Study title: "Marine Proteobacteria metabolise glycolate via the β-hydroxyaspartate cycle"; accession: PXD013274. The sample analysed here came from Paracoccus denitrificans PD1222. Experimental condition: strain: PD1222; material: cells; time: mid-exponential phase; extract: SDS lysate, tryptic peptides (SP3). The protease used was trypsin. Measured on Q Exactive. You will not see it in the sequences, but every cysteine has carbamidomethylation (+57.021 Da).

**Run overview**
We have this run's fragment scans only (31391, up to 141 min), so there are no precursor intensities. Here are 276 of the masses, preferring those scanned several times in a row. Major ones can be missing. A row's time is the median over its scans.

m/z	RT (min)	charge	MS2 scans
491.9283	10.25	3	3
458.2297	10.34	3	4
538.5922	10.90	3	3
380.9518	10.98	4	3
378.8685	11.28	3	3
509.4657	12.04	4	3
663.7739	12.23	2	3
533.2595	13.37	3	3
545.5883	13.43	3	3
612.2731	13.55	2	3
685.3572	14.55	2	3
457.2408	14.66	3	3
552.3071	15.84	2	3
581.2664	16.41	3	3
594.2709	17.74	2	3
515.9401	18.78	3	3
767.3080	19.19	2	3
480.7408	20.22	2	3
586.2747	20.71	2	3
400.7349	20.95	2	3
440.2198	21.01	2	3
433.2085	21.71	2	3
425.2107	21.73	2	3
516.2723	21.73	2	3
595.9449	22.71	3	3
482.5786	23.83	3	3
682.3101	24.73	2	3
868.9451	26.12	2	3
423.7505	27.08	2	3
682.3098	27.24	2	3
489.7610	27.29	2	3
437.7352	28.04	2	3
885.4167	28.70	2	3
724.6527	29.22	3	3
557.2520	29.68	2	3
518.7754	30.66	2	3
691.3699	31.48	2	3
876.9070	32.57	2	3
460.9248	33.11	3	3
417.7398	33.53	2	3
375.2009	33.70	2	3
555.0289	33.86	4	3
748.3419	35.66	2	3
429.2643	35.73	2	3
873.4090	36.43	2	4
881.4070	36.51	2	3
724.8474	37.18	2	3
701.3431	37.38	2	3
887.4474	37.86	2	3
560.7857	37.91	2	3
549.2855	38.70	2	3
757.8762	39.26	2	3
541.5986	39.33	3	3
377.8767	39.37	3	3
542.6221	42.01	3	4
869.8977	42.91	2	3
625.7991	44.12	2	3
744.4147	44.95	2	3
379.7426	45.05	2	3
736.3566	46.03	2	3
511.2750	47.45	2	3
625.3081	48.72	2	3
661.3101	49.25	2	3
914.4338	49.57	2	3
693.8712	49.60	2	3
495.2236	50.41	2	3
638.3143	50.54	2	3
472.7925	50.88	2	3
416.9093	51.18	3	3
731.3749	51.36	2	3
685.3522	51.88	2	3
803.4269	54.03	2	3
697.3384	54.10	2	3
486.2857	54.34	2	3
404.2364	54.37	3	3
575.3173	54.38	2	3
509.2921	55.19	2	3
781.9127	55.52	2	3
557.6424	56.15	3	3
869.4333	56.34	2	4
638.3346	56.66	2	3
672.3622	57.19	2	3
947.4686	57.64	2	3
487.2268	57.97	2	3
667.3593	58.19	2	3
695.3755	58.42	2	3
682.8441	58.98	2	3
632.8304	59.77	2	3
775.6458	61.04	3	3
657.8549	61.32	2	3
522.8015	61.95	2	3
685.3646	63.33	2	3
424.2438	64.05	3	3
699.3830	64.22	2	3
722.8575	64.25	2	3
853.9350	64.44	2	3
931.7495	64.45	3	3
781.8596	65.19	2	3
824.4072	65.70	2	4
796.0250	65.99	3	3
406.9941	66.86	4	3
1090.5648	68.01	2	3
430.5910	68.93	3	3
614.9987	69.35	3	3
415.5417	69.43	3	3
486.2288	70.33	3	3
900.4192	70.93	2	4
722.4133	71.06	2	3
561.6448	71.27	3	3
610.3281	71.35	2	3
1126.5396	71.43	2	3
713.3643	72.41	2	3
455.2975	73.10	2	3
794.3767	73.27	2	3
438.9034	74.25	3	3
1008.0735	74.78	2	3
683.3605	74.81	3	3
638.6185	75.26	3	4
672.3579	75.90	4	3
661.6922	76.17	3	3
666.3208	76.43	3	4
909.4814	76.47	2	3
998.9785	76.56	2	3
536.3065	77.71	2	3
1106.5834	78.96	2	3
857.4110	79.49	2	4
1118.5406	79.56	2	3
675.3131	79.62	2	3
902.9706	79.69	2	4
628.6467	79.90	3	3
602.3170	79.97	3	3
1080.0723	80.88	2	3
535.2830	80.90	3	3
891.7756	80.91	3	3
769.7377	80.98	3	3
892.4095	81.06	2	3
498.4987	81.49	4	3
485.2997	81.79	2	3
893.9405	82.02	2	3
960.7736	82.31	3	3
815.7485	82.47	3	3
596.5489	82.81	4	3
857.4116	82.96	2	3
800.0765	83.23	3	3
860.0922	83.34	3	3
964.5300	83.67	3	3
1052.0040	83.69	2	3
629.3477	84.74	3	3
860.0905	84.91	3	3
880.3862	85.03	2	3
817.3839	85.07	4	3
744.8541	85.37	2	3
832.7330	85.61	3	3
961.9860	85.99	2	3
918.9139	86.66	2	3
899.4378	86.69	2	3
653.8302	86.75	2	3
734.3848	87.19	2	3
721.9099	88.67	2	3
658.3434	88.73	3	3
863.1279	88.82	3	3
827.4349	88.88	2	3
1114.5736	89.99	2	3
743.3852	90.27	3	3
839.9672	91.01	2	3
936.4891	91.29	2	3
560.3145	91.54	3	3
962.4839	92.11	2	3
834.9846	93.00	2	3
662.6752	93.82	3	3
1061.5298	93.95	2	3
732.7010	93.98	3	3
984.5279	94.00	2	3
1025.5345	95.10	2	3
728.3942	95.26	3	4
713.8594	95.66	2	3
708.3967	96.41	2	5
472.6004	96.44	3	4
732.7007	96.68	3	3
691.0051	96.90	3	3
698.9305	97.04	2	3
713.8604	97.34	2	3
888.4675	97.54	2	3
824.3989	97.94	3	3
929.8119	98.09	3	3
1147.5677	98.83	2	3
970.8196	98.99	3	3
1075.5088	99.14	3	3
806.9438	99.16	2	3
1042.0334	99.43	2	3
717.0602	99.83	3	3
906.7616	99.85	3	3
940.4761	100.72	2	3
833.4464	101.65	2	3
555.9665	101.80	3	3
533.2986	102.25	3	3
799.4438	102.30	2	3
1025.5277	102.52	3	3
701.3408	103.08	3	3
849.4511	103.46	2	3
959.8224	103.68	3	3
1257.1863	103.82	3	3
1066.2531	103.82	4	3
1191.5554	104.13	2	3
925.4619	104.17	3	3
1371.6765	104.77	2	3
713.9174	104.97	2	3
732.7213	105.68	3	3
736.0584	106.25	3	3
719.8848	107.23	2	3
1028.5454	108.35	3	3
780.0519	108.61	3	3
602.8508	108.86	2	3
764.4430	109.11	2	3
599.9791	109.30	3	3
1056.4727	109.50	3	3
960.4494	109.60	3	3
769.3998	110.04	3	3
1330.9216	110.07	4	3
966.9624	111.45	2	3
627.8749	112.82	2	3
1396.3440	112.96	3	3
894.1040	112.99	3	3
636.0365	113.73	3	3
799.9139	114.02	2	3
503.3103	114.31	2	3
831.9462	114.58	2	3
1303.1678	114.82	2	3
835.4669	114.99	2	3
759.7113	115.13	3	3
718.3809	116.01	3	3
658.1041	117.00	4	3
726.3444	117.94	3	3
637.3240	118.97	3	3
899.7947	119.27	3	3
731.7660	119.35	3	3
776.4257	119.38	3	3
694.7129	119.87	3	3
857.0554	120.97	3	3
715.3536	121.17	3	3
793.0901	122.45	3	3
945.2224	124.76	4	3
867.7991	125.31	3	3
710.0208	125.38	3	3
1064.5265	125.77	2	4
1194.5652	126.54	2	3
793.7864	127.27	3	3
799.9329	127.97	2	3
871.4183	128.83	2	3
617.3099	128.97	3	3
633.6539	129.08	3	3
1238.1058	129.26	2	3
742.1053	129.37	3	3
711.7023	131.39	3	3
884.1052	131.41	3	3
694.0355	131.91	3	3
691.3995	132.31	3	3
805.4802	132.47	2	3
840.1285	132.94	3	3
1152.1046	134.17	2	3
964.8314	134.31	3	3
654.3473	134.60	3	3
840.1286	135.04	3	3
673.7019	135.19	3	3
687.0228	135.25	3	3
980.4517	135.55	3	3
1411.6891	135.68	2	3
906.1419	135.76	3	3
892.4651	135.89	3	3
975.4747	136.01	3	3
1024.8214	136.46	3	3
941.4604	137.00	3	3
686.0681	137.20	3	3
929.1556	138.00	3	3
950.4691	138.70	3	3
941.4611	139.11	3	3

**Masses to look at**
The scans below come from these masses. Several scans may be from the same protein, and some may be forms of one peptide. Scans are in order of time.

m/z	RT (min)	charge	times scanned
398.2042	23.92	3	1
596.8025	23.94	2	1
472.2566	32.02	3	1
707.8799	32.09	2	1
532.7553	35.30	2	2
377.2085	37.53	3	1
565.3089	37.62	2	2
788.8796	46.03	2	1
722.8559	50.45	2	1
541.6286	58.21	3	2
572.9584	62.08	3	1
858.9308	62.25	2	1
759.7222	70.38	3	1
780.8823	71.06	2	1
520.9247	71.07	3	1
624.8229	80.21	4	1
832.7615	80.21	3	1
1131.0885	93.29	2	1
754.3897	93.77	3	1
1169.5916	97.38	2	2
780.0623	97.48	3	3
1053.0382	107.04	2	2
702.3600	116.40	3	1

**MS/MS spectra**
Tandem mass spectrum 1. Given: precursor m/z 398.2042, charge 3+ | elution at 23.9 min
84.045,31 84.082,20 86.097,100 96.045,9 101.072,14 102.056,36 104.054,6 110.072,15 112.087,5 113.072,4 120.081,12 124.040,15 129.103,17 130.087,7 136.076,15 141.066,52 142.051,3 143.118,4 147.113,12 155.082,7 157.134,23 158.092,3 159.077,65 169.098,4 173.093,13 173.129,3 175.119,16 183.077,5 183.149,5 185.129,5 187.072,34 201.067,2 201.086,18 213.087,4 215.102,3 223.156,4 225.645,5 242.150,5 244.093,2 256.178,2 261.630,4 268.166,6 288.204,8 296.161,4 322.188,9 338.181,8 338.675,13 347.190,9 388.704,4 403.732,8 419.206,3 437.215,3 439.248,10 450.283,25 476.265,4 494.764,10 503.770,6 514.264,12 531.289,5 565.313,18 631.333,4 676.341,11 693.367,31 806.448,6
Leading candidate: GEEAIQDFRK (confident, 99%)
From: 30S ribosomal protein S1 (Pden_3786, A1B8K8)
What each peak is: 84.045: imm(E-H2O), 84.082: imm(K-NH3), 86.097: imm(L/I), 101.072: imm(Q), 102.056: imm(E), 112.087: imm(R-NH3), 120.081: imm(F), 129.103: y1-H2O+, 130.087: y1-NH3+, 147.113: y1+, 157.134: internal AI-CO, 159.077: a2+, 173.093: internal EA-CO, 183.077: internal EA-H2O, 185.129: internal AI, 187.072: b2+, 201.086: internal EA, 225.645: y3++, 242.150: internal IQ, 244.093: internal QD, 338.181: y5-H2O++, 338.675: y5-NH3++, 347.190: y5++, 403.732: y6++, 419.206: internal DFR, 439.248: y7++, 450.283: y3+, 494.764: y8-H2O++, 503.770: y8++, 565.313: y4+, 676.341: y5-NH3+, 693.367: y5+, 806.448: y6+

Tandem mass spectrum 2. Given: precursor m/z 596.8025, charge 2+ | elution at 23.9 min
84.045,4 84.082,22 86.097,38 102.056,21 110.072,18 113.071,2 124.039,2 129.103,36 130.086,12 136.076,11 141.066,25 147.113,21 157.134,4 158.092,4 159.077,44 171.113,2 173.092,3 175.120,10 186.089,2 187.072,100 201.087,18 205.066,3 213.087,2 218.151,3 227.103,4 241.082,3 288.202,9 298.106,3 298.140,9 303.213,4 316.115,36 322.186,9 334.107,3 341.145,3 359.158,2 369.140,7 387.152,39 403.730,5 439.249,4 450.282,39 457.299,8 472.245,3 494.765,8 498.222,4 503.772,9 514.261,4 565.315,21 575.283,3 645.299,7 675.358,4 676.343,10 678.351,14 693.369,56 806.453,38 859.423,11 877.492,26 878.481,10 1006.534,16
The same neutral mass as scan 1, in a different charge state and at about the same time. The peaks in common include that scan's y1+, y3+, y4+, y5+, y6+, y6++, y7++ and y8++.
Leading candidate: GEEAIQDFRK (confident, 99%)
From: 30S ribosomal protein S1 (Pden_3786, A1B8K8)
What each peak is: 84.045: imm(E-H2O), 84.082: imm(K-NH3), 86.097: imm(L/I), 102.056: imm(E), 129.103: y1-H2O+, 130.086: y1-NH3+, 147.113: y1+, 159.077: a2+, 173.092: internal EA-CO, 187.072: b2+, 201.087: internal EA, 298.106: b3-H2O+, 303.213: y2+, 316.115: b3+, 359.158: a4+, 369.140: b4-H2O+, 387.152: b4+, 403.730: y6++, 439.249: y7++, 450.282: y3+, 494.765: y8-H2O++, 503.772: y8++, 565.315: y4+, 675.358: y5-H2O+, 676.343: y5-NH3+, 693.369: y5+, 806.453: y6+, 877.492: y7+, 1006.534: y8+

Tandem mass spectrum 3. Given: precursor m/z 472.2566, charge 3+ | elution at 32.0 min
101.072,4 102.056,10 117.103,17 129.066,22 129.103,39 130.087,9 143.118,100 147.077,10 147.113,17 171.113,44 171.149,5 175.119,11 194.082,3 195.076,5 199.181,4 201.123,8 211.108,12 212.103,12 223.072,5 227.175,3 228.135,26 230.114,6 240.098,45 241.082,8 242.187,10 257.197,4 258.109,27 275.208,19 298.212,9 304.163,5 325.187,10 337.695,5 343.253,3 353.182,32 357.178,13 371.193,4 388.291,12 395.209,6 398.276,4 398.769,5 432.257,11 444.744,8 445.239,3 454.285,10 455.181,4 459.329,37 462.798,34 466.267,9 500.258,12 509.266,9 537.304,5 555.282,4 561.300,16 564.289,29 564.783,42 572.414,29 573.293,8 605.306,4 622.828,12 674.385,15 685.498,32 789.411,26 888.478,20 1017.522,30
Leading candidate: AVVQEVDIEKER (confident, 99%)
From: 30S ribosomal protein S1 (Pden_3786, A1B8K8)
What each peak is: 101.072: imm(Q), 102.056: imm(E), 143.118: a2+, 171.113: b2+, 175.119: y1+, 228.135: internal VQ, 242.187: a3+, 304.163: y2+, 337.695: y5++, 357.178: internal VQE, 395.209: y6++, 432.257: y3+, 444.744: y7++, 500.258: y8-H2O++, 509.266: y8++, 561.300: y4+, 564.289: y9-H2O++, 564.783: y9-NH3++, 573.293: y9++, 622.828: y10++, 674.385: y5+, 789.411: y6+, 888.478: y7+, 1017.522: y8+
Apparently also in the isolation window: EQLLALKK/2 at m/z 471.80, with 147.113: y1+, 258.109: b2+, 275.208: y2+, 371.193: b3+, 388.291: y3+, 459.329: y4+, 572.414: y5+, 685.498: y6+

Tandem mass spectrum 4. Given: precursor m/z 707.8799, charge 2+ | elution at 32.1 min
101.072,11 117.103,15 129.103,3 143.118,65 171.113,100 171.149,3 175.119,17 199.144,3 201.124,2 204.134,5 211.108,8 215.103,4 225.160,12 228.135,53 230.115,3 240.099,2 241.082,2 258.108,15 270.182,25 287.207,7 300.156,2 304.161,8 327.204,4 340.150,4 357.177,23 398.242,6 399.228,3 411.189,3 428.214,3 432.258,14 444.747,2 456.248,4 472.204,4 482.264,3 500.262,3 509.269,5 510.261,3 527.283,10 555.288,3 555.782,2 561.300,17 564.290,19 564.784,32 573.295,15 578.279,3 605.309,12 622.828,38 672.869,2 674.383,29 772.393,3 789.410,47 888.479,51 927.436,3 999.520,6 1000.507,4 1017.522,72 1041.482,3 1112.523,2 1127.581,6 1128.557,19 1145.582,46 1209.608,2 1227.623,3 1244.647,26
The same neutral mass as scan 3, in a different charge state and at about the same time. Recurring here: that scan's y5+, y6+, y7+, y7++, y8+, y8++, y9++ and y10++.
Leading candidate: AVVQEVDIEKER (confident, 99%)
From: 30S ribosomal protein S1 (Pden_3786, A1B8K8)
What each peak is: 101.072: imm(Q), 143.118: a2+, 171.113: b2+, 171.149: internal VV-CO, 175.119: y1+, 199.144: internal VV, 215.103: internal VD, 228.135: internal VQ, 230.115: internal QE-CO, 240.099: internal QE-H2O, 258.108: internal QE, 270.182: b3+, 304.161: y2+, 327.204: internal VVQ, 357.177: internal VQE, 398.242: b4+, 432.258: y3+, 444.747: y7++, 456.248: internal VVQE, 472.204: internal QEVD, 500.262: y8-H2O++, 509.269: y8++, 510.261: b5-NH3+, 527.283: b5+, 561.300: y4+, 564.290: y9-H2O++, 564.784: y9-NH3++, 573.295: y9++, 622.828: y10++, 674.383: y5+, 789.410: y6+, 888.479: y7+, 999.520: y8-H2O+, 1017.522: y8+, 1127.581: y9-H2O+, 1128.557: y9-NH3+, 1145.582: y9+, 1227.623: y10-NH3+, 1244.647: y10+

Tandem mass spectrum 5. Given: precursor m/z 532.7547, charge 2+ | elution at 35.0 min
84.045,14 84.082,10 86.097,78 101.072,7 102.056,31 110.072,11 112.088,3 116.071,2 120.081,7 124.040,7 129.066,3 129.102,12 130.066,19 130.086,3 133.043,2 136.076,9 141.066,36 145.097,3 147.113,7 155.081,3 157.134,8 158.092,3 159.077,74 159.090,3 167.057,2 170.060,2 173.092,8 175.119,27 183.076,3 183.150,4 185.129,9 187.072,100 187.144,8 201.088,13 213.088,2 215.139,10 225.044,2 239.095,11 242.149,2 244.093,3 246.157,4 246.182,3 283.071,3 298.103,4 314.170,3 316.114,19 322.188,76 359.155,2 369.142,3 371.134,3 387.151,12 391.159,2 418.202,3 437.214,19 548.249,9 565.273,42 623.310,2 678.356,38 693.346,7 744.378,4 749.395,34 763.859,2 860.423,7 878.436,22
Compared with scan 2, the neutral mass is about 128.10 Da lighter. The peaks in common include scan 2's b2+, b3+ and b4+. Moved by the same mass: that scan's y2+ to 175.119 (y1+ here), y3+ to 322.188 (y2+ here), y4+ to 437.214 (y3+ here), y5+ to 565.273 (y4+ here), y6+ to 678.356 (y5+ here).
Leading candidate: GEEAIQDFR (confident, 99%)
From: 30S ribosomal protein S1 (Pden_3786, A1B8K8)
What each peak is: 84.045: imm(E-H2O), 86.097: imm(L/I), 101.072: imm(Q), 102.056: imm(E), 112.088: imm(R-NH3), 120.081: imm(F), 157.134: internal AI-CO, 158.092: y1-NH3+, 159.077: a2+, 173.092: internal EA-CO, 175.119: y1+, 183.076: internal EA-H2O, 185.129: internal AI, 187.072: b2+, 201.088: internal EA, 242.149: internal IQ, 244.093: internal QD, 298.103: b3-H2O+, 314.170: internal EAI, 316.114: b3+, 322.188: y2+, 359.155: a4+, 369.142: b4-H2O+, 387.151: b4+, 391.159: internal QDF, 437.214: y3+, 548.249: y4-NH3+, 565.273: y4+, 678.356: y5+, 749.395: y6+, 860.423: y7-H2O+, 878.436: y7+

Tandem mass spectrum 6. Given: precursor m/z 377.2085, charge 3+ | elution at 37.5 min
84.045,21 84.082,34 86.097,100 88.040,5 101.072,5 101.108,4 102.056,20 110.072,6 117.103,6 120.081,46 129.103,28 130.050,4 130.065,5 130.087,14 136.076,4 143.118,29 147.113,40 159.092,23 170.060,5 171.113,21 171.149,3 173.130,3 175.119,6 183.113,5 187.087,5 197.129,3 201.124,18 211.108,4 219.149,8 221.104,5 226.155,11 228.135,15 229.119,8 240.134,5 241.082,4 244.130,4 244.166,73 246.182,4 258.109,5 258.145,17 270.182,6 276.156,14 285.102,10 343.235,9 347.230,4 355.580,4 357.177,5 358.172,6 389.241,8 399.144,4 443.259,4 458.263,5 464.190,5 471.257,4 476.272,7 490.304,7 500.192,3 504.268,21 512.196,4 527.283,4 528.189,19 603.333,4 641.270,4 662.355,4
Against scan 4, the neutral mass is about 285.14 Da lighter. Shared peaks include scan 4's b2+, b3+ and b5+. Shifted by that mass: that scan's y3+ to 147.113 (y1+ here), y4+ to 276.156 (y2+ here), y5+ to 389.241 (y3+ here), y6+ to 504.268 (y4+ here), y7+ to 603.333 (y5+ here).
Leading candidate: AVVQEVDIEK (confident, 99%)
From: 30S ribosomal protein S1 (Pden_3786, A1B8K8)
What each peak is: 84.045: imm(E-H2O), 84.082: imm(K-NH3), 86.097: imm(L/I), 88.040: imm(D), 101.072: imm(Q), 101.108: imm(K), 102.056: imm(E), 129.103: y1-H2O+, 130.087: y1-NH3+, 143.118: a2+, 147.113: y1+, 171.113: b2+, 258.145: y2-H2O+, 270.182: b3+, 276.156: y2+, 357.177: internal VQE, 389.241: y3+, 504.268: y4+, 527.283: b5+, 603.333: y5+
Apparently also in the isolation window: M[Oxidation]HGGEIFVPK/3 at m/z 377.53, with 244.166: y2+, 285.102: b2+, 343.235: y3+, 399.144: b4+, 490.304: y4+, 528.189: b5+, 641.270: b6+

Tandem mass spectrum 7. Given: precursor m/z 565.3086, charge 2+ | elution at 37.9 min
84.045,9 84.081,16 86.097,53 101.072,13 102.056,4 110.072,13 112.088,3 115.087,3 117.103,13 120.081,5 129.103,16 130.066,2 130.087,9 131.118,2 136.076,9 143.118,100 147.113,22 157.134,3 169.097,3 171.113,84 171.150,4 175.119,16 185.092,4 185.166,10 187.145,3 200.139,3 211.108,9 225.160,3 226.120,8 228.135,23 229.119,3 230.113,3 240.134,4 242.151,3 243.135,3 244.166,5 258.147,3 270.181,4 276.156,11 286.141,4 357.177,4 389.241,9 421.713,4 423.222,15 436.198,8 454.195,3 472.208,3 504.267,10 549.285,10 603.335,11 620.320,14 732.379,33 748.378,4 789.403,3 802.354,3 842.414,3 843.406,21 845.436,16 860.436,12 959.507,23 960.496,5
Same neutral mass as scan 6, in a different charge state and at about the same time. The peaks in common include scan 6's b2+, b3+, y1+, y2+, y3+, y4+ and y5+.
Leading candidate: AVVQEVDIEK (confident, 99%)
From: 30S ribosomal protein S1 (Pden_3786, A1B8K8)
What each peak is: 84.045: imm(E-H2O), 84.081: imm(K-NH3), 86.097: imm(L/I), 101.072: imm(Q), 102.056: imm(E), 129.103: y1-H2O+, 130.087: y1-NH3+, 143.118: a2+, 147.113: y1+, 171.113: b2+, 200.139: internal VQ-CO, 211.108: internal EV-H2O, 228.135: internal VQ, 229.119: internal EV, 243.135: internal IE, 258.147: y2-H2O+, 270.181: b3+, 276.156: y2+, 357.177: internal VQE, 389.241: y3+, 421.713: y7-H2O++, 472.208: internal QEVD, 504.267: y4+, 603.335: y5+, 732.379: y6+, 843.406: y7-NH3+, 860.436: y7+, 959.507: y8+

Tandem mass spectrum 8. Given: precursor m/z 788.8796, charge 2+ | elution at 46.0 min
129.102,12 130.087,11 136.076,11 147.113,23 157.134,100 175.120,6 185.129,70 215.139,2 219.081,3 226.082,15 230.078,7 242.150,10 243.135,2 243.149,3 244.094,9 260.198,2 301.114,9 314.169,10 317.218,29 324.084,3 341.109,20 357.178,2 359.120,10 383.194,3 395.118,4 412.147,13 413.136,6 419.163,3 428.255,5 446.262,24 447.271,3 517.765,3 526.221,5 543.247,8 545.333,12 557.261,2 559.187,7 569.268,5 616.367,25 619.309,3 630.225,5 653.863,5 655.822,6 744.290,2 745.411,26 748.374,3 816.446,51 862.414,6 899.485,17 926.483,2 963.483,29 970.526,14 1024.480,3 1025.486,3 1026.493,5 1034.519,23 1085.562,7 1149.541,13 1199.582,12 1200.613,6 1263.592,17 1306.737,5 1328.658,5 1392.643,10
Leading candidate: ALENDAM[Oxidation]AEAVEGIK (confident, 99%)
From: 30S ribosomal protein S1 (Pden_3786, A1B8K8)
What each peak is: 129.102: y1-H2O+, 130.087: y1-NH3+, 147.113: y1+, 157.134: a2+, 185.129: b2+, 215.139: internal LE-CO, 219.081: internal AM[Oxidation], 226.082: internal EN-H2O, 230.078: internal ND, 243.135: internal LE, 244.094: internal EN, 260.198: y2+, 301.114: internal NDA, 314.169: b3+, 317.218: y3+, 341.109: internal END-H2O, 357.178: internal LEN, 359.120: internal END, 419.163: internal AM[Oxidation]AE, 428.255: y4-H2O+, 446.262: y4+, 517.765: y10++, 526.221: b5-NH3+, 543.247: b5+, 545.333: y5+, 616.367: y6+, 744.290: b7-NH3+, 745.411: y7+, 816.446: y8+, 899.485: y9-CH4SO+, 963.483: y9+, 970.526: y10-CH4SO+, 1034.519: y10+, 1149.541: y11+, 1263.592: y12+, 1392.643: y13+

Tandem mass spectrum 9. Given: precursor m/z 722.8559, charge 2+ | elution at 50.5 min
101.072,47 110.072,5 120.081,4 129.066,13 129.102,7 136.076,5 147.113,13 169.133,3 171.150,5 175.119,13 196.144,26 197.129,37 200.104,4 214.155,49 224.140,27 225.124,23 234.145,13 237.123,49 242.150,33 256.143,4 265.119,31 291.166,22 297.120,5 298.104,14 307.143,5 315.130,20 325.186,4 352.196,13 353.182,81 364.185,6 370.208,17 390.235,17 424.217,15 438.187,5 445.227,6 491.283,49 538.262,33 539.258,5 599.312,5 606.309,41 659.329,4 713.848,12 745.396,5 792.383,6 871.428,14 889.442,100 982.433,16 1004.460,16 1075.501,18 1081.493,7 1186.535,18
Leading candidate: QLQADPWDTVGSK (confident, 99%)
From: 30S ribosomal protein S1 (Pden_3786, A1B8K8)
What each peak is: 101.072: a1+, 129.102: y1-H2O+, 147.113: y1+, 200.104: internal QA, 214.155: a2+, 224.140: b2-H2O+, 225.124: b2-NH3+, 234.145: y2+, 242.150: b2+, 291.166: y3+, 315.130: internal QAD, 352.196: b3-H2O+, 353.182: b3-NH3+, 370.208: b3+, 390.235: y4+, 424.217: b4-NH3+, 445.227: y8++, 491.283: y5+, 606.309: y6+, 713.848: precursor-H2O++, 792.383: y7+, 871.428: y8-H2O+, 889.442: y8+, 1004.460: y9+, 1075.501: y10+, 1186.535: y11-NH3+

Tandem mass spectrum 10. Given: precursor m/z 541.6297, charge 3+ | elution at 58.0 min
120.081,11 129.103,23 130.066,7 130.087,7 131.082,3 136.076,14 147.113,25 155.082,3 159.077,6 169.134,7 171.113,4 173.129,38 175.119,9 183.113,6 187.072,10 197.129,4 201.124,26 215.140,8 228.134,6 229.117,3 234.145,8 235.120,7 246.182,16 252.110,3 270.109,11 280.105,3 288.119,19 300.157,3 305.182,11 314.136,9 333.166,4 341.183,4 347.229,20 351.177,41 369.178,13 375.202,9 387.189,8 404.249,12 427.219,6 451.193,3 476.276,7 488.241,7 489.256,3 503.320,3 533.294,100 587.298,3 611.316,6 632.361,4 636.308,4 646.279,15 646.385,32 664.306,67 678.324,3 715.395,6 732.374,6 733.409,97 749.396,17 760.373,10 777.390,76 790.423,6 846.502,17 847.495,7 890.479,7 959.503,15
Leading candidate: VNHPSEILSIGETVK (confident, 99%)
From: 30S ribosomal protein S1 (Pden_3786, A1B8K8)
What each peak is: 129.103: y1-H2O+, 130.087: y1-NH3+, 147.113: y1+, 159.077: internal GE-CO, 171.113: internal IG, 173.129: internal LS-CO, 183.113: internal LS-H2O, 187.072: internal GE, 201.124: internal LS, 235.120: internal HP, 246.182: y2+, 252.110: internal NH, 270.109: internal GET-H2O, 288.119: internal GET, 300.157: internal IGE, 314.136: internal PSE, 333.166: b3-H2O+, 347.229: y3+, 351.177: b3+, 387.189: internal SIGE, 427.219: internal PSEI, 451.193: internal HPSE, 476.276: y4+, 489.256: b9++, 533.294: y5+, 636.308: a6+, 664.306: b6+, 715.395: y7-H2O+, 733.409: y7+, 749.396: a7+, 777.390: b7+, 846.502: y8+, 890.479: b8+, 959.503: b9-H2O+

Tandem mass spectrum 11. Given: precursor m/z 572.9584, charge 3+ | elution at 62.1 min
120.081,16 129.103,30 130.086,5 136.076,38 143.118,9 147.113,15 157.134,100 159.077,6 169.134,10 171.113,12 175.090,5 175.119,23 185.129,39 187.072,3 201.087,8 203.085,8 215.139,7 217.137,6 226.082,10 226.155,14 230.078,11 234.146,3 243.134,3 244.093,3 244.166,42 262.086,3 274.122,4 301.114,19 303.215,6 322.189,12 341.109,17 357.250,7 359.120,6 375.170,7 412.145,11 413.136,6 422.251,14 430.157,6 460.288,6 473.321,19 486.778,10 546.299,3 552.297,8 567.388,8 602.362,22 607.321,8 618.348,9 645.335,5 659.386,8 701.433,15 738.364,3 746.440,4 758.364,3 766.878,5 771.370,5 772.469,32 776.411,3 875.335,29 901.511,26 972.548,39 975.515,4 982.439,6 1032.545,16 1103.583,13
Leading candidate: ALENDAMAEAVEGIKR (confident, 99%)
From: 30S ribosomal protein S1 (Pden_3786, A1B8K8)
What each peak is: 143.118: internal AV-CO, 157.134: a2+, 159.077: internal DA-CO, 171.113: internal AV, 175.090: internal AM-CO, 175.119: y1+, 185.129: b2+, 187.072: internal DA, 201.087: internal AE, 203.085: internal AM, 215.139: internal LE-CO, 226.082: internal EN-H2O, 230.078: internal ND, 243.134: internal LE, 244.093: internal EN, 274.122: internal AMA, 301.114: internal NDA, 303.215: y2+, 341.109: internal END-H2O, 359.120: internal END, 430.157: internal ENDA, 473.321: y4+, 486.778: y9++, 552.297: y10++, 602.362: y5+, 645.335: y12++, 701.433: y6+, 758.364: y14-NH3++, 766.878: y14++, 772.469: y7+, 901.511: y8+, 972.548: y9+, 1103.583: y10+

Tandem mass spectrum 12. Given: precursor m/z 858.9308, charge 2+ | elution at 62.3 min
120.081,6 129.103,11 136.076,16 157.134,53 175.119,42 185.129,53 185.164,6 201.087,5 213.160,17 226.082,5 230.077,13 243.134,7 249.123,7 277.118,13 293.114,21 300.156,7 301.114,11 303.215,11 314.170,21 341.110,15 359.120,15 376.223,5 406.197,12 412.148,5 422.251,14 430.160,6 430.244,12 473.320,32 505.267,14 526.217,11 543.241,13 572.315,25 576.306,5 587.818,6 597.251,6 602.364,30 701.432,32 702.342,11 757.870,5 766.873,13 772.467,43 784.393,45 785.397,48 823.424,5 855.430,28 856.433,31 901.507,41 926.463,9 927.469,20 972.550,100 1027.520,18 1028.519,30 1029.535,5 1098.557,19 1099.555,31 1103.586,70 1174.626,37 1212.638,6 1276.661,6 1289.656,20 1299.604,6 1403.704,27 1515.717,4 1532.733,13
The same neutral mass as scan 11, in a different charge state and at about the same time. The peaks in common include that scan's y4+, y5+, y6+, y7+, y8+, y9+, y10+ and y14++.
Leading candidate: ALENDAMAEAVEGIKR (confident, 99%)
From: 30S ribosomal protein S1 (Pden_3786, A1B8K8)
What each peak is: 157.134: a2+, 175.119: y1+, 185.129: b2+, 201.087: internal AE, 230.077: internal ND, 243.134: internal LE, 300.156: internal EAV, 301.114: internal NDA, 303.215: y2+, 314.170: b3+, 341.110: internal END-H2O, 359.120: internal END, 430.160: internal ENDA, 473.320: y4+, 526.217: b5-NH3+, 543.241: b5+, 587.818: y11++, 597.251: b6-NH3+, 602.364: y5+, 701.432: y6+, 757.870: y14-H2O++, 766.873: y14++, 772.467: y7+, 823.424: y15++, 901.507: y8+, 972.550: y9+, 1103.586: y10+, 1174.626: y11+, 1289.656: y12+, 1403.704: y13+, 1515.717: y14-NH3+, 1532.733: y14+
Apparently also in the isolation window: VLYEIATAAPDAAPSAR/2 at m/z 858.45, with 213.160: b2+, 376.223: b3+, 430.244: y4+, 505.267: b4+, 572.315: y6+, 784.393: y8+, 855.430: y9+, 1027.520: y11+, 1098.557: y12+

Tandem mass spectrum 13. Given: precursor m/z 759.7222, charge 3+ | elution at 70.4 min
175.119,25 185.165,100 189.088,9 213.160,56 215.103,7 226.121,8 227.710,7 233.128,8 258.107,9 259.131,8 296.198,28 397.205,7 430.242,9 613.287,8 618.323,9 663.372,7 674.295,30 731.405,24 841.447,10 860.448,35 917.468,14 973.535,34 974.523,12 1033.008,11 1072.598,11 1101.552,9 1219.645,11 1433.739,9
Leading candidate: IVSTSQEVDVM[Oxidation]VLEIDEAKR (probable, 90%)
From: 30S ribosomal protein S1 (Pden_3786, A1B8K8)
What each peak is: 175.119: y1+, 185.165: a2+, 189.088: internal ST, 213.160: b2+, 215.103: internal VD, 258.107: internal QE, 618.323: y5+, 731.405: y6+, 860.448: y7+, 973.535: y8+, 1033.008: y18++, 1072.598: y9+, 1219.645: y10+, 1433.739: y12+

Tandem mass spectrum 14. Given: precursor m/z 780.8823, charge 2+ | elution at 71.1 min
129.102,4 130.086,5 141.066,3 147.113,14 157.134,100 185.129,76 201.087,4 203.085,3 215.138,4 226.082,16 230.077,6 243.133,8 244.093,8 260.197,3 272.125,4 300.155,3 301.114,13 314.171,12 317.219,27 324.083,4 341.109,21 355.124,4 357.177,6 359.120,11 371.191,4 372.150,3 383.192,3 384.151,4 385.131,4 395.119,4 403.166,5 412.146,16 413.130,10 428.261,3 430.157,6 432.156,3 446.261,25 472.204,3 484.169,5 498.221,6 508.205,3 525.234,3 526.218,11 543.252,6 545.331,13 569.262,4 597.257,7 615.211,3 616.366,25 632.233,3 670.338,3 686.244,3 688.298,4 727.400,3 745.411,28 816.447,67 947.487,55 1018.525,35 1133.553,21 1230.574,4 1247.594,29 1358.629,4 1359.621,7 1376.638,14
Compared with scan 8, this peptide measures about 15.99 Da lighter. Recurring here: scan 8's y1+, y2+, y3+, y4+, y5+, y6+, y7+ and y8+. Shifted by that mass: that scan's y9+ to 947.487, y10+ to 1018.525, y11+ to 1133.553, y12+ to 1247.594, y13+ to 1376.638.
Leading candidate: ALENDAMAEAVEGIK (confident, 99%)
From: 30S ribosomal protein S1 (Pden_3786, A1B8K8)
What each peak is: 129.102: y1-H2O+, 130.086: y1-NH3+, 147.113: y1+, 157.134: a2+, 185.129: b2+, 201.087: internal AE, 203.085: internal AM, 215.138: internal LE-CO, 226.082: internal EN-H2O, 230.077: internal ND, 243.133: internal LE, 244.093: internal EN, 260.197: y2+, 272.125: internal AEA, 300.155: internal EAV, 301.114: internal NDA, 314.171: b3+, 317.219: y3+, 341.109: internal END-H2O, 357.177: internal LEN, 359.120: internal END, 371.191: internal AEAV, 403.166: internal AMAE, 430.157: internal ENDA, 432.156: internal NDAM, 446.261: y4+, 472.204: internal LEND, 525.234: b5-H2O+, 526.218: b5-NH3+, 545.331: y5+, 597.257: b6-NH3+, 616.366: y6+, 727.400: y7-H2O+, 745.411: y7+, 816.447: y8+, 947.487: y9+, 1018.525: y10+, 1133.553: y11+, 1230.574: y12-NH3+, 1247.594: y12+, 1358.629: y13-H2O+, 1359.621: y13-NH3+, 1376.638: y13+

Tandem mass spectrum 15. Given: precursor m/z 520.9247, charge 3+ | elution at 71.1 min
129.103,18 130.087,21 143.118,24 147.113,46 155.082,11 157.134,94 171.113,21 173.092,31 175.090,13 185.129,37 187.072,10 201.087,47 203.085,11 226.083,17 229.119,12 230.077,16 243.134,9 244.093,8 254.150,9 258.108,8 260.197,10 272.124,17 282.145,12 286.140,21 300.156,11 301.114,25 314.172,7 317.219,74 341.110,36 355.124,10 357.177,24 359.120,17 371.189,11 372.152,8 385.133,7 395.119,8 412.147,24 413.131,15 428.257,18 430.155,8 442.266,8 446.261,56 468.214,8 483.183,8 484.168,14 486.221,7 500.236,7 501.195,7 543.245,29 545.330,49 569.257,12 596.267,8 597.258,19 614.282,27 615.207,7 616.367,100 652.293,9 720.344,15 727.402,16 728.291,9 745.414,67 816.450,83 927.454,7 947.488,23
Same neutral mass as scan 14, at another charge and at about the same time. The peaks in common include that scan's y2+, y3+, y4+, y5+, y6+, y7+, y8+ and y9+.
Leading candidate: ALENDAMAEAVEGIK (confident, 99%)
From: 30S ribosomal protein S1 (Pden_3786, A1B8K8)
What each peak is: 129.103: y1-H2O+, 130.087: y1-NH3+, 143.118: internal AV-CO, 147.113: y1+, 157.134: a2+, 171.113: internal AV, 173.092: internal AE-CO, 175.090: internal AM-CO, 185.129: b2+, 187.072: internal DA, 201.087: internal AE, 203.085: internal AM, 226.083: internal EN-H2O, 229.119: internal VE, 230.077: internal ND, 243.134: internal LE, 244.093: internal EN, 260.197: y2+, 272.124: internal AEA, 282.145: internal EAV-H2O, 286.140: internal VEG, 300.156: internal EAV, 301.114: internal NDA, 314.172: b3+, 317.219: y3+, 341.110: internal END-H2O, 357.177: internal LEN, 359.120: internal END, 430.155: internal ENDA, 446.261: y4+, 543.245: b5+, 545.330: y5+, 596.267: b6-H2O+, 597.258: b6-NH3+, 614.282: b6+, 616.367: y6+, 727.402: y7-H2O+, 728.291: b7-NH3+, 745.414: y7+, 816.450: y8+, 947.488: y9+

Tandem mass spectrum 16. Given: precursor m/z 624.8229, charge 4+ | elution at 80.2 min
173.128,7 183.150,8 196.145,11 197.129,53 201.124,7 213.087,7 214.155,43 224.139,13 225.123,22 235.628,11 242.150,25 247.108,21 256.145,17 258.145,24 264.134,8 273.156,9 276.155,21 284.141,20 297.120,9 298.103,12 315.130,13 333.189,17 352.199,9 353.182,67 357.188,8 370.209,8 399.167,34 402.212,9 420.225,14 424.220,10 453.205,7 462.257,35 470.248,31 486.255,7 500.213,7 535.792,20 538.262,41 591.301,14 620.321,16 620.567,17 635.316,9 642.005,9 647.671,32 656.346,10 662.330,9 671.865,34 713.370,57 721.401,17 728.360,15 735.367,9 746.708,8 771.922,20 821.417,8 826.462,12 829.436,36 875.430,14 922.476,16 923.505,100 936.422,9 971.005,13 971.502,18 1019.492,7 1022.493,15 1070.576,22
Against scan 9, this peptide measures about 1051.57 Da heavier. Shared peaks include that scan's b2+ and b3+. Shifted by that mass, divided by the ion's charge: that scan's y8++ to 971.005 (y18++ here).
Leading candidate: QLQADPWDTVGSKFPIGSVHTGR (confident, 99%)
From: 30S ribosomal protein S1 (Pden_3786, A1B8K8)
What each peak is: 173.128: internal TV-CO, 201.124: internal TV, 213.087: internal DP, 214.155: a2+, 224.139: b2-H2O+, 225.123: b2-NH3+, 235.628: y4++, 242.150: b2+, 256.145: internal PW-CO, 258.145: internal TVG, 273.156: internal GSK, 276.155: y8+++, 284.141: internal PW, 315.130: internal QAD, 333.189: y3+, 352.199: b3-H2O+, 353.182: b3-NH3+, 357.188: y7++, 370.209: b3+, 399.167: internal DPW, 420.225: internal GSKF, 424.220: b4-NH3+, 462.257: y9++, 470.248: y4+, 500.213: internal PWDT, 535.792: y10++, 538.262: b5-H2O+, 620.321: precursor-H2O++++, 620.567: precursor-NH3++++, 635.316: b6-H2O+, 647.671: y18+++, 656.346: y6+, 671.865: y13++, 713.370: y7+, 721.401: y14++, 771.922: y15++, 826.462: y8+, 829.436: y16++, 922.476: y17++, 923.505: y9+, 936.422: b8-H2O+, 971.005: y18++, 971.502: y18++ isotope, 1070.576: y10+

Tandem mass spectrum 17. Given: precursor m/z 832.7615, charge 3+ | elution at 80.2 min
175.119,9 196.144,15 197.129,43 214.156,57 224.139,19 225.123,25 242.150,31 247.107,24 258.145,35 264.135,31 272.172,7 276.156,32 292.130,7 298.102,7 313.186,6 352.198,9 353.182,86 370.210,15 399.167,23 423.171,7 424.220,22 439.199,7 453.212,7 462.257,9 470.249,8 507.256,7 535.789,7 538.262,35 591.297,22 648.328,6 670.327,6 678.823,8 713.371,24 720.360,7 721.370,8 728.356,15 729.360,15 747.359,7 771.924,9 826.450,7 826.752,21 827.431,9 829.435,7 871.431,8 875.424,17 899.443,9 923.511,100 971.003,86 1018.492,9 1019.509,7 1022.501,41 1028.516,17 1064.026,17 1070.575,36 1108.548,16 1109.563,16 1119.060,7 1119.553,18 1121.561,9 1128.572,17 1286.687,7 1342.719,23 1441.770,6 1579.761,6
Same neutral mass as scan 16, in a different charge state and at about the same time. The peaks in common include that scan's y8+, y9+, y9++, y10+, y10++, y15++, y16++ and y18++.
Leading candidate: QLQADPWDTVGSKFPIGSVHTGR (confident, 99%)
From: 30S ribosomal protein S1 (Pden_3786, A1B8K8)
What each peak is: 175.119: y1+, 214.156: a2+, 224.139: b2-H2O+, 225.123: b2-NH3+, 242.150: b2+, 258.145: internal TVG, 276.156: y5-H2O++, 313.186: internal LQA, 352.198: b3-H2O+, 353.182: b3-NH3+, 370.210: b3+, 399.167: internal DPW, 424.220: b4-NH3+, 462.257: y9++, 470.249: y4+, 535.789: y10++, 538.262: b5-H2O+, 713.371: y7+, 771.924: y15++, 826.450: y8+, 826.752: precursor-H2O+++, 829.435: y16++, 923.511: y9+, 971.003: y18++, 1019.509: y19-H2O++, 1028.516: y19++, 1064.026: y20++, 1070.575: y10+, 1119.060: y21-H2O++, 1119.553: y21-NH3++, 1342.719: y13+, 1441.770: y14+

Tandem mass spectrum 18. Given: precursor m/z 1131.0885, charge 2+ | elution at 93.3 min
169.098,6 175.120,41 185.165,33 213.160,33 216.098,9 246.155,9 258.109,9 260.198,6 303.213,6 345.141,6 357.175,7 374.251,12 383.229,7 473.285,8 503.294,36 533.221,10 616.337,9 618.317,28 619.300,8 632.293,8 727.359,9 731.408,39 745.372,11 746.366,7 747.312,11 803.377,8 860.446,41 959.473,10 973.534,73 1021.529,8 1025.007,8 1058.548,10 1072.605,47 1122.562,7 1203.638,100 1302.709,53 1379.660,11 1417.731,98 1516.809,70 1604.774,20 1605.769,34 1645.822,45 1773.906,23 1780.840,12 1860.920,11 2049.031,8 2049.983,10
Relative to scan 13, this peptide measures about 15.98 Da lighter. Recurring here: scan 13's b2+, y1+, y5+, y6+, y7+, y8+ and y9+. Moved by the same mass, divided by the ion's charge: that scan's y10+ to 1203.638, y12+ to 1417.731, y18++ to 1025.007.
Leading candidate: IVSTSQEVDVMVLEIDEAKR (confident, 99%)
From: 30S ribosomal protein S1 (Pden_3786, A1B8K8)
What each peak is: 175.120: y1+, 185.165: a2+, 213.160: b2+, 216.098: internal SQ, 258.109: internal QE, 303.213: y2+, 345.141: internal SQE, 357.175: internal QEV, 374.251: y3+, 383.229: b4-H2O+, 503.294: y4+, 616.337: b6+, 618.317: y5+, 727.359: b7-H2O+, 731.408: y6+, 745.372: b7+, 860.446: y7+, 959.473: b9+, 973.534: y8+, 1025.007: y18++, 1058.548: b10+, 1072.605: y9+, 1122.562: precursor-NH3++, 1203.638: y10+, 1302.709: y11+, 1417.731: y12+, 1516.809: y13+, 1645.822: y14+, 1773.906: y15+, 1860.920: y16+, 2049.031: y18+

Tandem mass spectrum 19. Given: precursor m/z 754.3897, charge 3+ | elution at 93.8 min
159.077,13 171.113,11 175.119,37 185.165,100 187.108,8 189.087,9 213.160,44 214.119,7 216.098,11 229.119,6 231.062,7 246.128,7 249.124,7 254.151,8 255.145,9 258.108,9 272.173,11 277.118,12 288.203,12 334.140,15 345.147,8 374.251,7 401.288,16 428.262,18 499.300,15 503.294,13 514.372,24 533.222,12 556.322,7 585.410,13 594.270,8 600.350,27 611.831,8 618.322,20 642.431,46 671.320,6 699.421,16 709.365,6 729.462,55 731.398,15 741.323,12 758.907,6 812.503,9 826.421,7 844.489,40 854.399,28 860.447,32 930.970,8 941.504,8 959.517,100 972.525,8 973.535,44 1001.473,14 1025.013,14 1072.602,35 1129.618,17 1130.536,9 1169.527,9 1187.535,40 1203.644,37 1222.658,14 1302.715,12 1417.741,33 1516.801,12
Same neutral mass as scan 18, at another charge and at about the same time. Shared peaks include that scan's y7+, y8+, y9+, y10+, y11+, y12+, y13+ and y18++.
Leading candidate: IVSTSQEVDVMVLEIDEAKR (probable, 90%)
From: 30S ribosomal protein S1 (Pden_3786, A1B8K8)
What each peak is: 175.119: y1+, 185.165: a2+, 213.160: b2+, 374.251: y3+, 503.294: y4+, 618.322: y5+, 709.365: y12++, 731.398: y6+, 758.907: y13++, 826.421: b8-H2O+, 860.447: y7+, 930.970: y16++, 973.535: y8+, 1025.013: y18++, 1072.602: y9+, 1203.644: y10+, 1302.715: y11+, 1417.741: y12+, 1516.801: y13+

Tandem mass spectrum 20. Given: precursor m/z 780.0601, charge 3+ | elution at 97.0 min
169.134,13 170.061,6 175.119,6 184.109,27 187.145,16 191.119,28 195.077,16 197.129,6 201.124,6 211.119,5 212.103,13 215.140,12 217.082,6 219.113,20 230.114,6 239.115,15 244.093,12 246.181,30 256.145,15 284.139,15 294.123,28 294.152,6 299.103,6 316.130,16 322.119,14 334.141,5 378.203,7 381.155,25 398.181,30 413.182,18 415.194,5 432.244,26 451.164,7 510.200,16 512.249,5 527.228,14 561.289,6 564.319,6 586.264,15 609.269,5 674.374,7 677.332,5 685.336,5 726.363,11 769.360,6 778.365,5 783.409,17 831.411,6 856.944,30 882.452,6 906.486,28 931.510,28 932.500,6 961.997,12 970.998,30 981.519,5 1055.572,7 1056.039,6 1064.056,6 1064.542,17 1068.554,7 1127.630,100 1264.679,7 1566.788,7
Leading candidate: NPWEVFAETHPVGTVIEGEVK (confident, 99%)
From: 30S ribosomal protein S1 (Pden_3786, A1B8K8)
What each peak is: 169.134: internal PV-CO, 184.109: a2+, 191.119: internal FA-CO, 195.077: b2-NH3+, 197.129: internal PV, 201.124: internal TV, 211.119: internal TH-CO, 212.103: b2+, 219.113: internal FA, 239.115: internal TH, 246.181: y2+, 256.145: internal PW-CO, 284.139: internal PW, 316.130: internal WE, 381.155: b3-NH3+, 398.181: b3+, 413.182: internal PWE, 415.194: internal WEV, 432.244: y4+, 510.200: b4-NH3+, 512.249: internal PWEV, 527.228: b4+, 561.289: y5+, 564.319: y11++, 609.269: b5-NH3+, 674.374: y6+, 783.409: y15++, 856.944: y16++, 906.486: y17++, 931.510: y9+, 961.997: y18-H2O++, 970.998: y18++, 1064.056: y19++, 1127.630: y11+, 1264.679: y12+

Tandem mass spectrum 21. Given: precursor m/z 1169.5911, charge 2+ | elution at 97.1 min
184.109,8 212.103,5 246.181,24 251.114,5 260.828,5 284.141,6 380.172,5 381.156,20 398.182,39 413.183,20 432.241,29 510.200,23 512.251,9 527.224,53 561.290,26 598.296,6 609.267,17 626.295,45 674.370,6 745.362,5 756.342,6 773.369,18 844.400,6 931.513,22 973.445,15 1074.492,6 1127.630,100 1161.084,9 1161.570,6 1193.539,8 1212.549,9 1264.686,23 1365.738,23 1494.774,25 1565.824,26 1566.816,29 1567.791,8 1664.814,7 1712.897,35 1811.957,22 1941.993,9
The same neutral mass as scan 20, at another charge and at about the same time. Shared peaks include that scan's b4+, y2+, y4+, y5+, y6+, y9+, y11+ and y12+.
Leading candidate: NPWEVFAETHPVGTVIEGEVK (confident, 99%)
From: 30S ribosomal protein S1 (Pden_3786, A1B8K8)
What each peak is: 184.109: a2+, 212.103: b2+, 246.181: y2+, 284.141: internal PW, 380.172: b3-H2O+, 381.156: b3-NH3+, 398.182: b3+, 413.183: internal PWE, 432.241: y4+, 510.200: b4-NH3+, 512.251: internal PWEV, 527.224: b4+, 561.290: y5+, 598.296: a5+, 609.267: b5-NH3+, 626.295: b5+, 674.370: y6+, 756.342: b6-NH3+, 773.369: b6+, 844.400: b7+, 931.513: y9+, 973.445: b8+, 1074.492: b9+, 1127.630: y11+, 1161.084: precursor-NH3++, 1193.539: b10-H2O+, 1264.686: y12+, 1365.738: y13+, 1494.774: y14+, 1565.824: y15+, 1566.816: y15+ isotope, 1664.814: b15+, 1712.897: y16+, 1811.957: y17+

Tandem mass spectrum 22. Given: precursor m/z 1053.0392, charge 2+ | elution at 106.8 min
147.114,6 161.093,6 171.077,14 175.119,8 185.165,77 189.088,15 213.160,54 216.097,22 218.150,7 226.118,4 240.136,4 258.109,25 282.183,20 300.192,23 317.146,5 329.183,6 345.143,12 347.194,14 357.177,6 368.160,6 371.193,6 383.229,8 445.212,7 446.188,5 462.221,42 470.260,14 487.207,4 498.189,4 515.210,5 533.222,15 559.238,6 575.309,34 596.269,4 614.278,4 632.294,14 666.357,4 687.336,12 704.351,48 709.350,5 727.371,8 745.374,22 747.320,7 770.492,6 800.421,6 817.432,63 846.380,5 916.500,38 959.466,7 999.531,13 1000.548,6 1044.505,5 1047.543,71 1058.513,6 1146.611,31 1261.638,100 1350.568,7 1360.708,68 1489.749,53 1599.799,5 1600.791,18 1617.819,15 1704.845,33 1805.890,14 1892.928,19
Compared with scan 19, the neutral mass is about 156.08 Da lighter. Shared peaks include that scan's b2+. Moved by the same mass: scan 19's y6+ to 575.309 (y5+ here), y7+ to 704.351 (y6+ here), y9+ to 916.500 (y8+ here), y10+ to 1047.543 (y9+ here), y11+ to 1146.611 (y10+ here).
Leading candidate: IVSTSQEVDVMVLEIDEAK (confident, 99%)
From: 30S ribosomal protein S1 (Pden_3786, A1B8K8)
What each peak is: 147.114: y1+, 161.093: internal ST-CO, 171.077: internal ST-H2O, 185.165: a2+, 189.088: internal ST, 213.160: b2+, 216.097: internal SQ, 218.150: y2+, 258.109: internal QE, 282.183: b3-H2O+, 300.192: b3+, 317.146: internal TSQ, 329.183: y3-H2O+, 345.143: internal SQE, 347.194: y3+, 357.177: internal QEV, 383.229: b4-H2O+, 445.212: internal VDVM, 446.188: internal TSQE, 462.221: y4+, 470.260: b5-H2O+, 487.207: internal EIDE, 575.309: y5+, 704.351: y6+, 727.371: b7-H2O+, 745.374: b7+, 817.432: y7+, 916.500: y8+, 959.466: b9+, 1047.543: y9+, 1146.611: y10+, 1261.638: y11+, 1360.708: y12+, 1489.749: y13+, 1599.799: y14-H2O+, 1600.791: y14-NH3+, 1617.819: y14+, 1704.845: y15+, 1805.890: y16+, 1892.928: y17+

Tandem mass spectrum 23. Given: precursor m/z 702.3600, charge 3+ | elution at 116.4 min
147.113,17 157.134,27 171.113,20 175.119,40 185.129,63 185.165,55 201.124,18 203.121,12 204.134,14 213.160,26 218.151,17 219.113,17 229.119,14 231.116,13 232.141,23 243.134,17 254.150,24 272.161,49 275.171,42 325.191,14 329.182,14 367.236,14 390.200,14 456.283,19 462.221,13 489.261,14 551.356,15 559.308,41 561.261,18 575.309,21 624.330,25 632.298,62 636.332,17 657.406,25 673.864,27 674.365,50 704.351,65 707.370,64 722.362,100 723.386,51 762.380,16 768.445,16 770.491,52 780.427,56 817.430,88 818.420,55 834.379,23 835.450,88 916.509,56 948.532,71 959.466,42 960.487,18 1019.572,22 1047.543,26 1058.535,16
The same neutral mass as scan 22, in a different charge state, but 10 min later. Shared peaks include scan 22's y1+, y2+, y4+, y5+, y6+, y7+, y8+ and y9+.
Leading candidate: IVSTSQEVDVMVLEIDEAK (confident, 99%)
From: 30S ribosomal protein S1 (Pden_3786, A1B8K8)
What each peak is: 147.113: y1+, 185.165: a2+, 201.124: y2-NH3+, 213.160: b2+, 218.151: y2+, 329.182: y3-H2O+, 462.221: y4+, 575.309: y5+, 704.351: y6+, 817.430: y7+, 916.509: y8+, 959.466: b9+, 1047.543: y9+, 1058.535: b10+

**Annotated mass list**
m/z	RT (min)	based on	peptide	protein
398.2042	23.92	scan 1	GEEAIQDFRK	30S ribosomal protein S1 (A1B8K8)
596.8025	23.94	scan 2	GEEAIQDFRK	30S ribosomal protein S1 (A1B8K8)
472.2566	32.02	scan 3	AVVQEVDIEKER	30S ribosomal protein S1 (A1B8K8)
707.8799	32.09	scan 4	AVVQEVDIEKER	30S ribosomal protein S1 (A1B8K8)
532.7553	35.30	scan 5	GEEAIQDFR	30S ribosomal protein S1 (A1B8K8)
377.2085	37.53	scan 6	AVVQEVDIEK	30S ribosomal protein S1 (A1B8K8)
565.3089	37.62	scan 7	AVVQEVDIEK	30S ribosomal protein S1 (A1B8K8)
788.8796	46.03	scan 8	ALENDAM[Oxidation]AEAVEGIK	30S ribosomal protein S1 (A1B8K8)
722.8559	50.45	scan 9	QLQADPWDTVGSK	30S ribosomal protein S1 (A1B8K8)
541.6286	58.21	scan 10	VNHPSEILSIGETVK	30S ribosomal protein S1 (A1B8K8)
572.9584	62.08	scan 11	ALENDAMAEAVEGIKR	30S ribosomal protein S1 (A1B8K8)
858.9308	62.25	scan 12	ALENDAMAEAVEGIKR	30S ribosomal protein S1 (A1B8K8)
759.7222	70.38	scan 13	IVSTSQEVDVM[Oxidation]VLEIDEAKR	30S ribosomal protein S1 (A1B8K8)
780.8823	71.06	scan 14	ALENDAMAEAVEGIK	30S ribosomal protein S1 (A1B8K8)
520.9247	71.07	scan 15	ALENDAMAEAVEGIK	30S ribosomal protein S1 (A1B8K8)
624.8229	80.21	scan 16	QLQADPWDTVGSKFPIGSVHTGR	30S ribosomal protein S1 (A1B8K8)
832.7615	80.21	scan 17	QLQADPWDTVGSKFPIGSVHTGR	30S ribosomal protein S1 (A1B8K8)
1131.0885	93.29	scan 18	IVSTSQEVDVMVLEIDEAKR	30S ribosomal protein S1 (A1B8K8)
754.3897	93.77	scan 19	IVSTSQEVDVMVLEIDEAKR	30S ribosomal protein S1 (A1B8K8)
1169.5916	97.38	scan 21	NPWEVFAETHPVGTVIEGEVK	30S ribosomal protein S1 (A1B8K8)
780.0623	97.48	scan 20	NPWEVFAETHPVGTVIEGEVK	30S ribosomal protein S1 (A1B8K8)
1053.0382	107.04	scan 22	IVSTSQEVDVMVLEIDEAK	30S ribosomal protein S1 (A1B8K8)
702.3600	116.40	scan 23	IVSTSQEVDVMVLEIDEAK	30S ribosomal protein S1 (A1B8K8)

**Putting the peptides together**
- Scans 1, 2, 3, 4, 5, 6, 7, 8, 9, 10, 11, 12, 13, 14, 15, 16, 17, 18, 19, 20, 21, 22 and 23: 12 peptides of 30S ribosomal protein S1 (Pden_3786, A1B8K8). These scans cover residues 245-259, 278-300, 338-357, 369-389, 419-428, 434-445 and 452-467 of its 571 residues.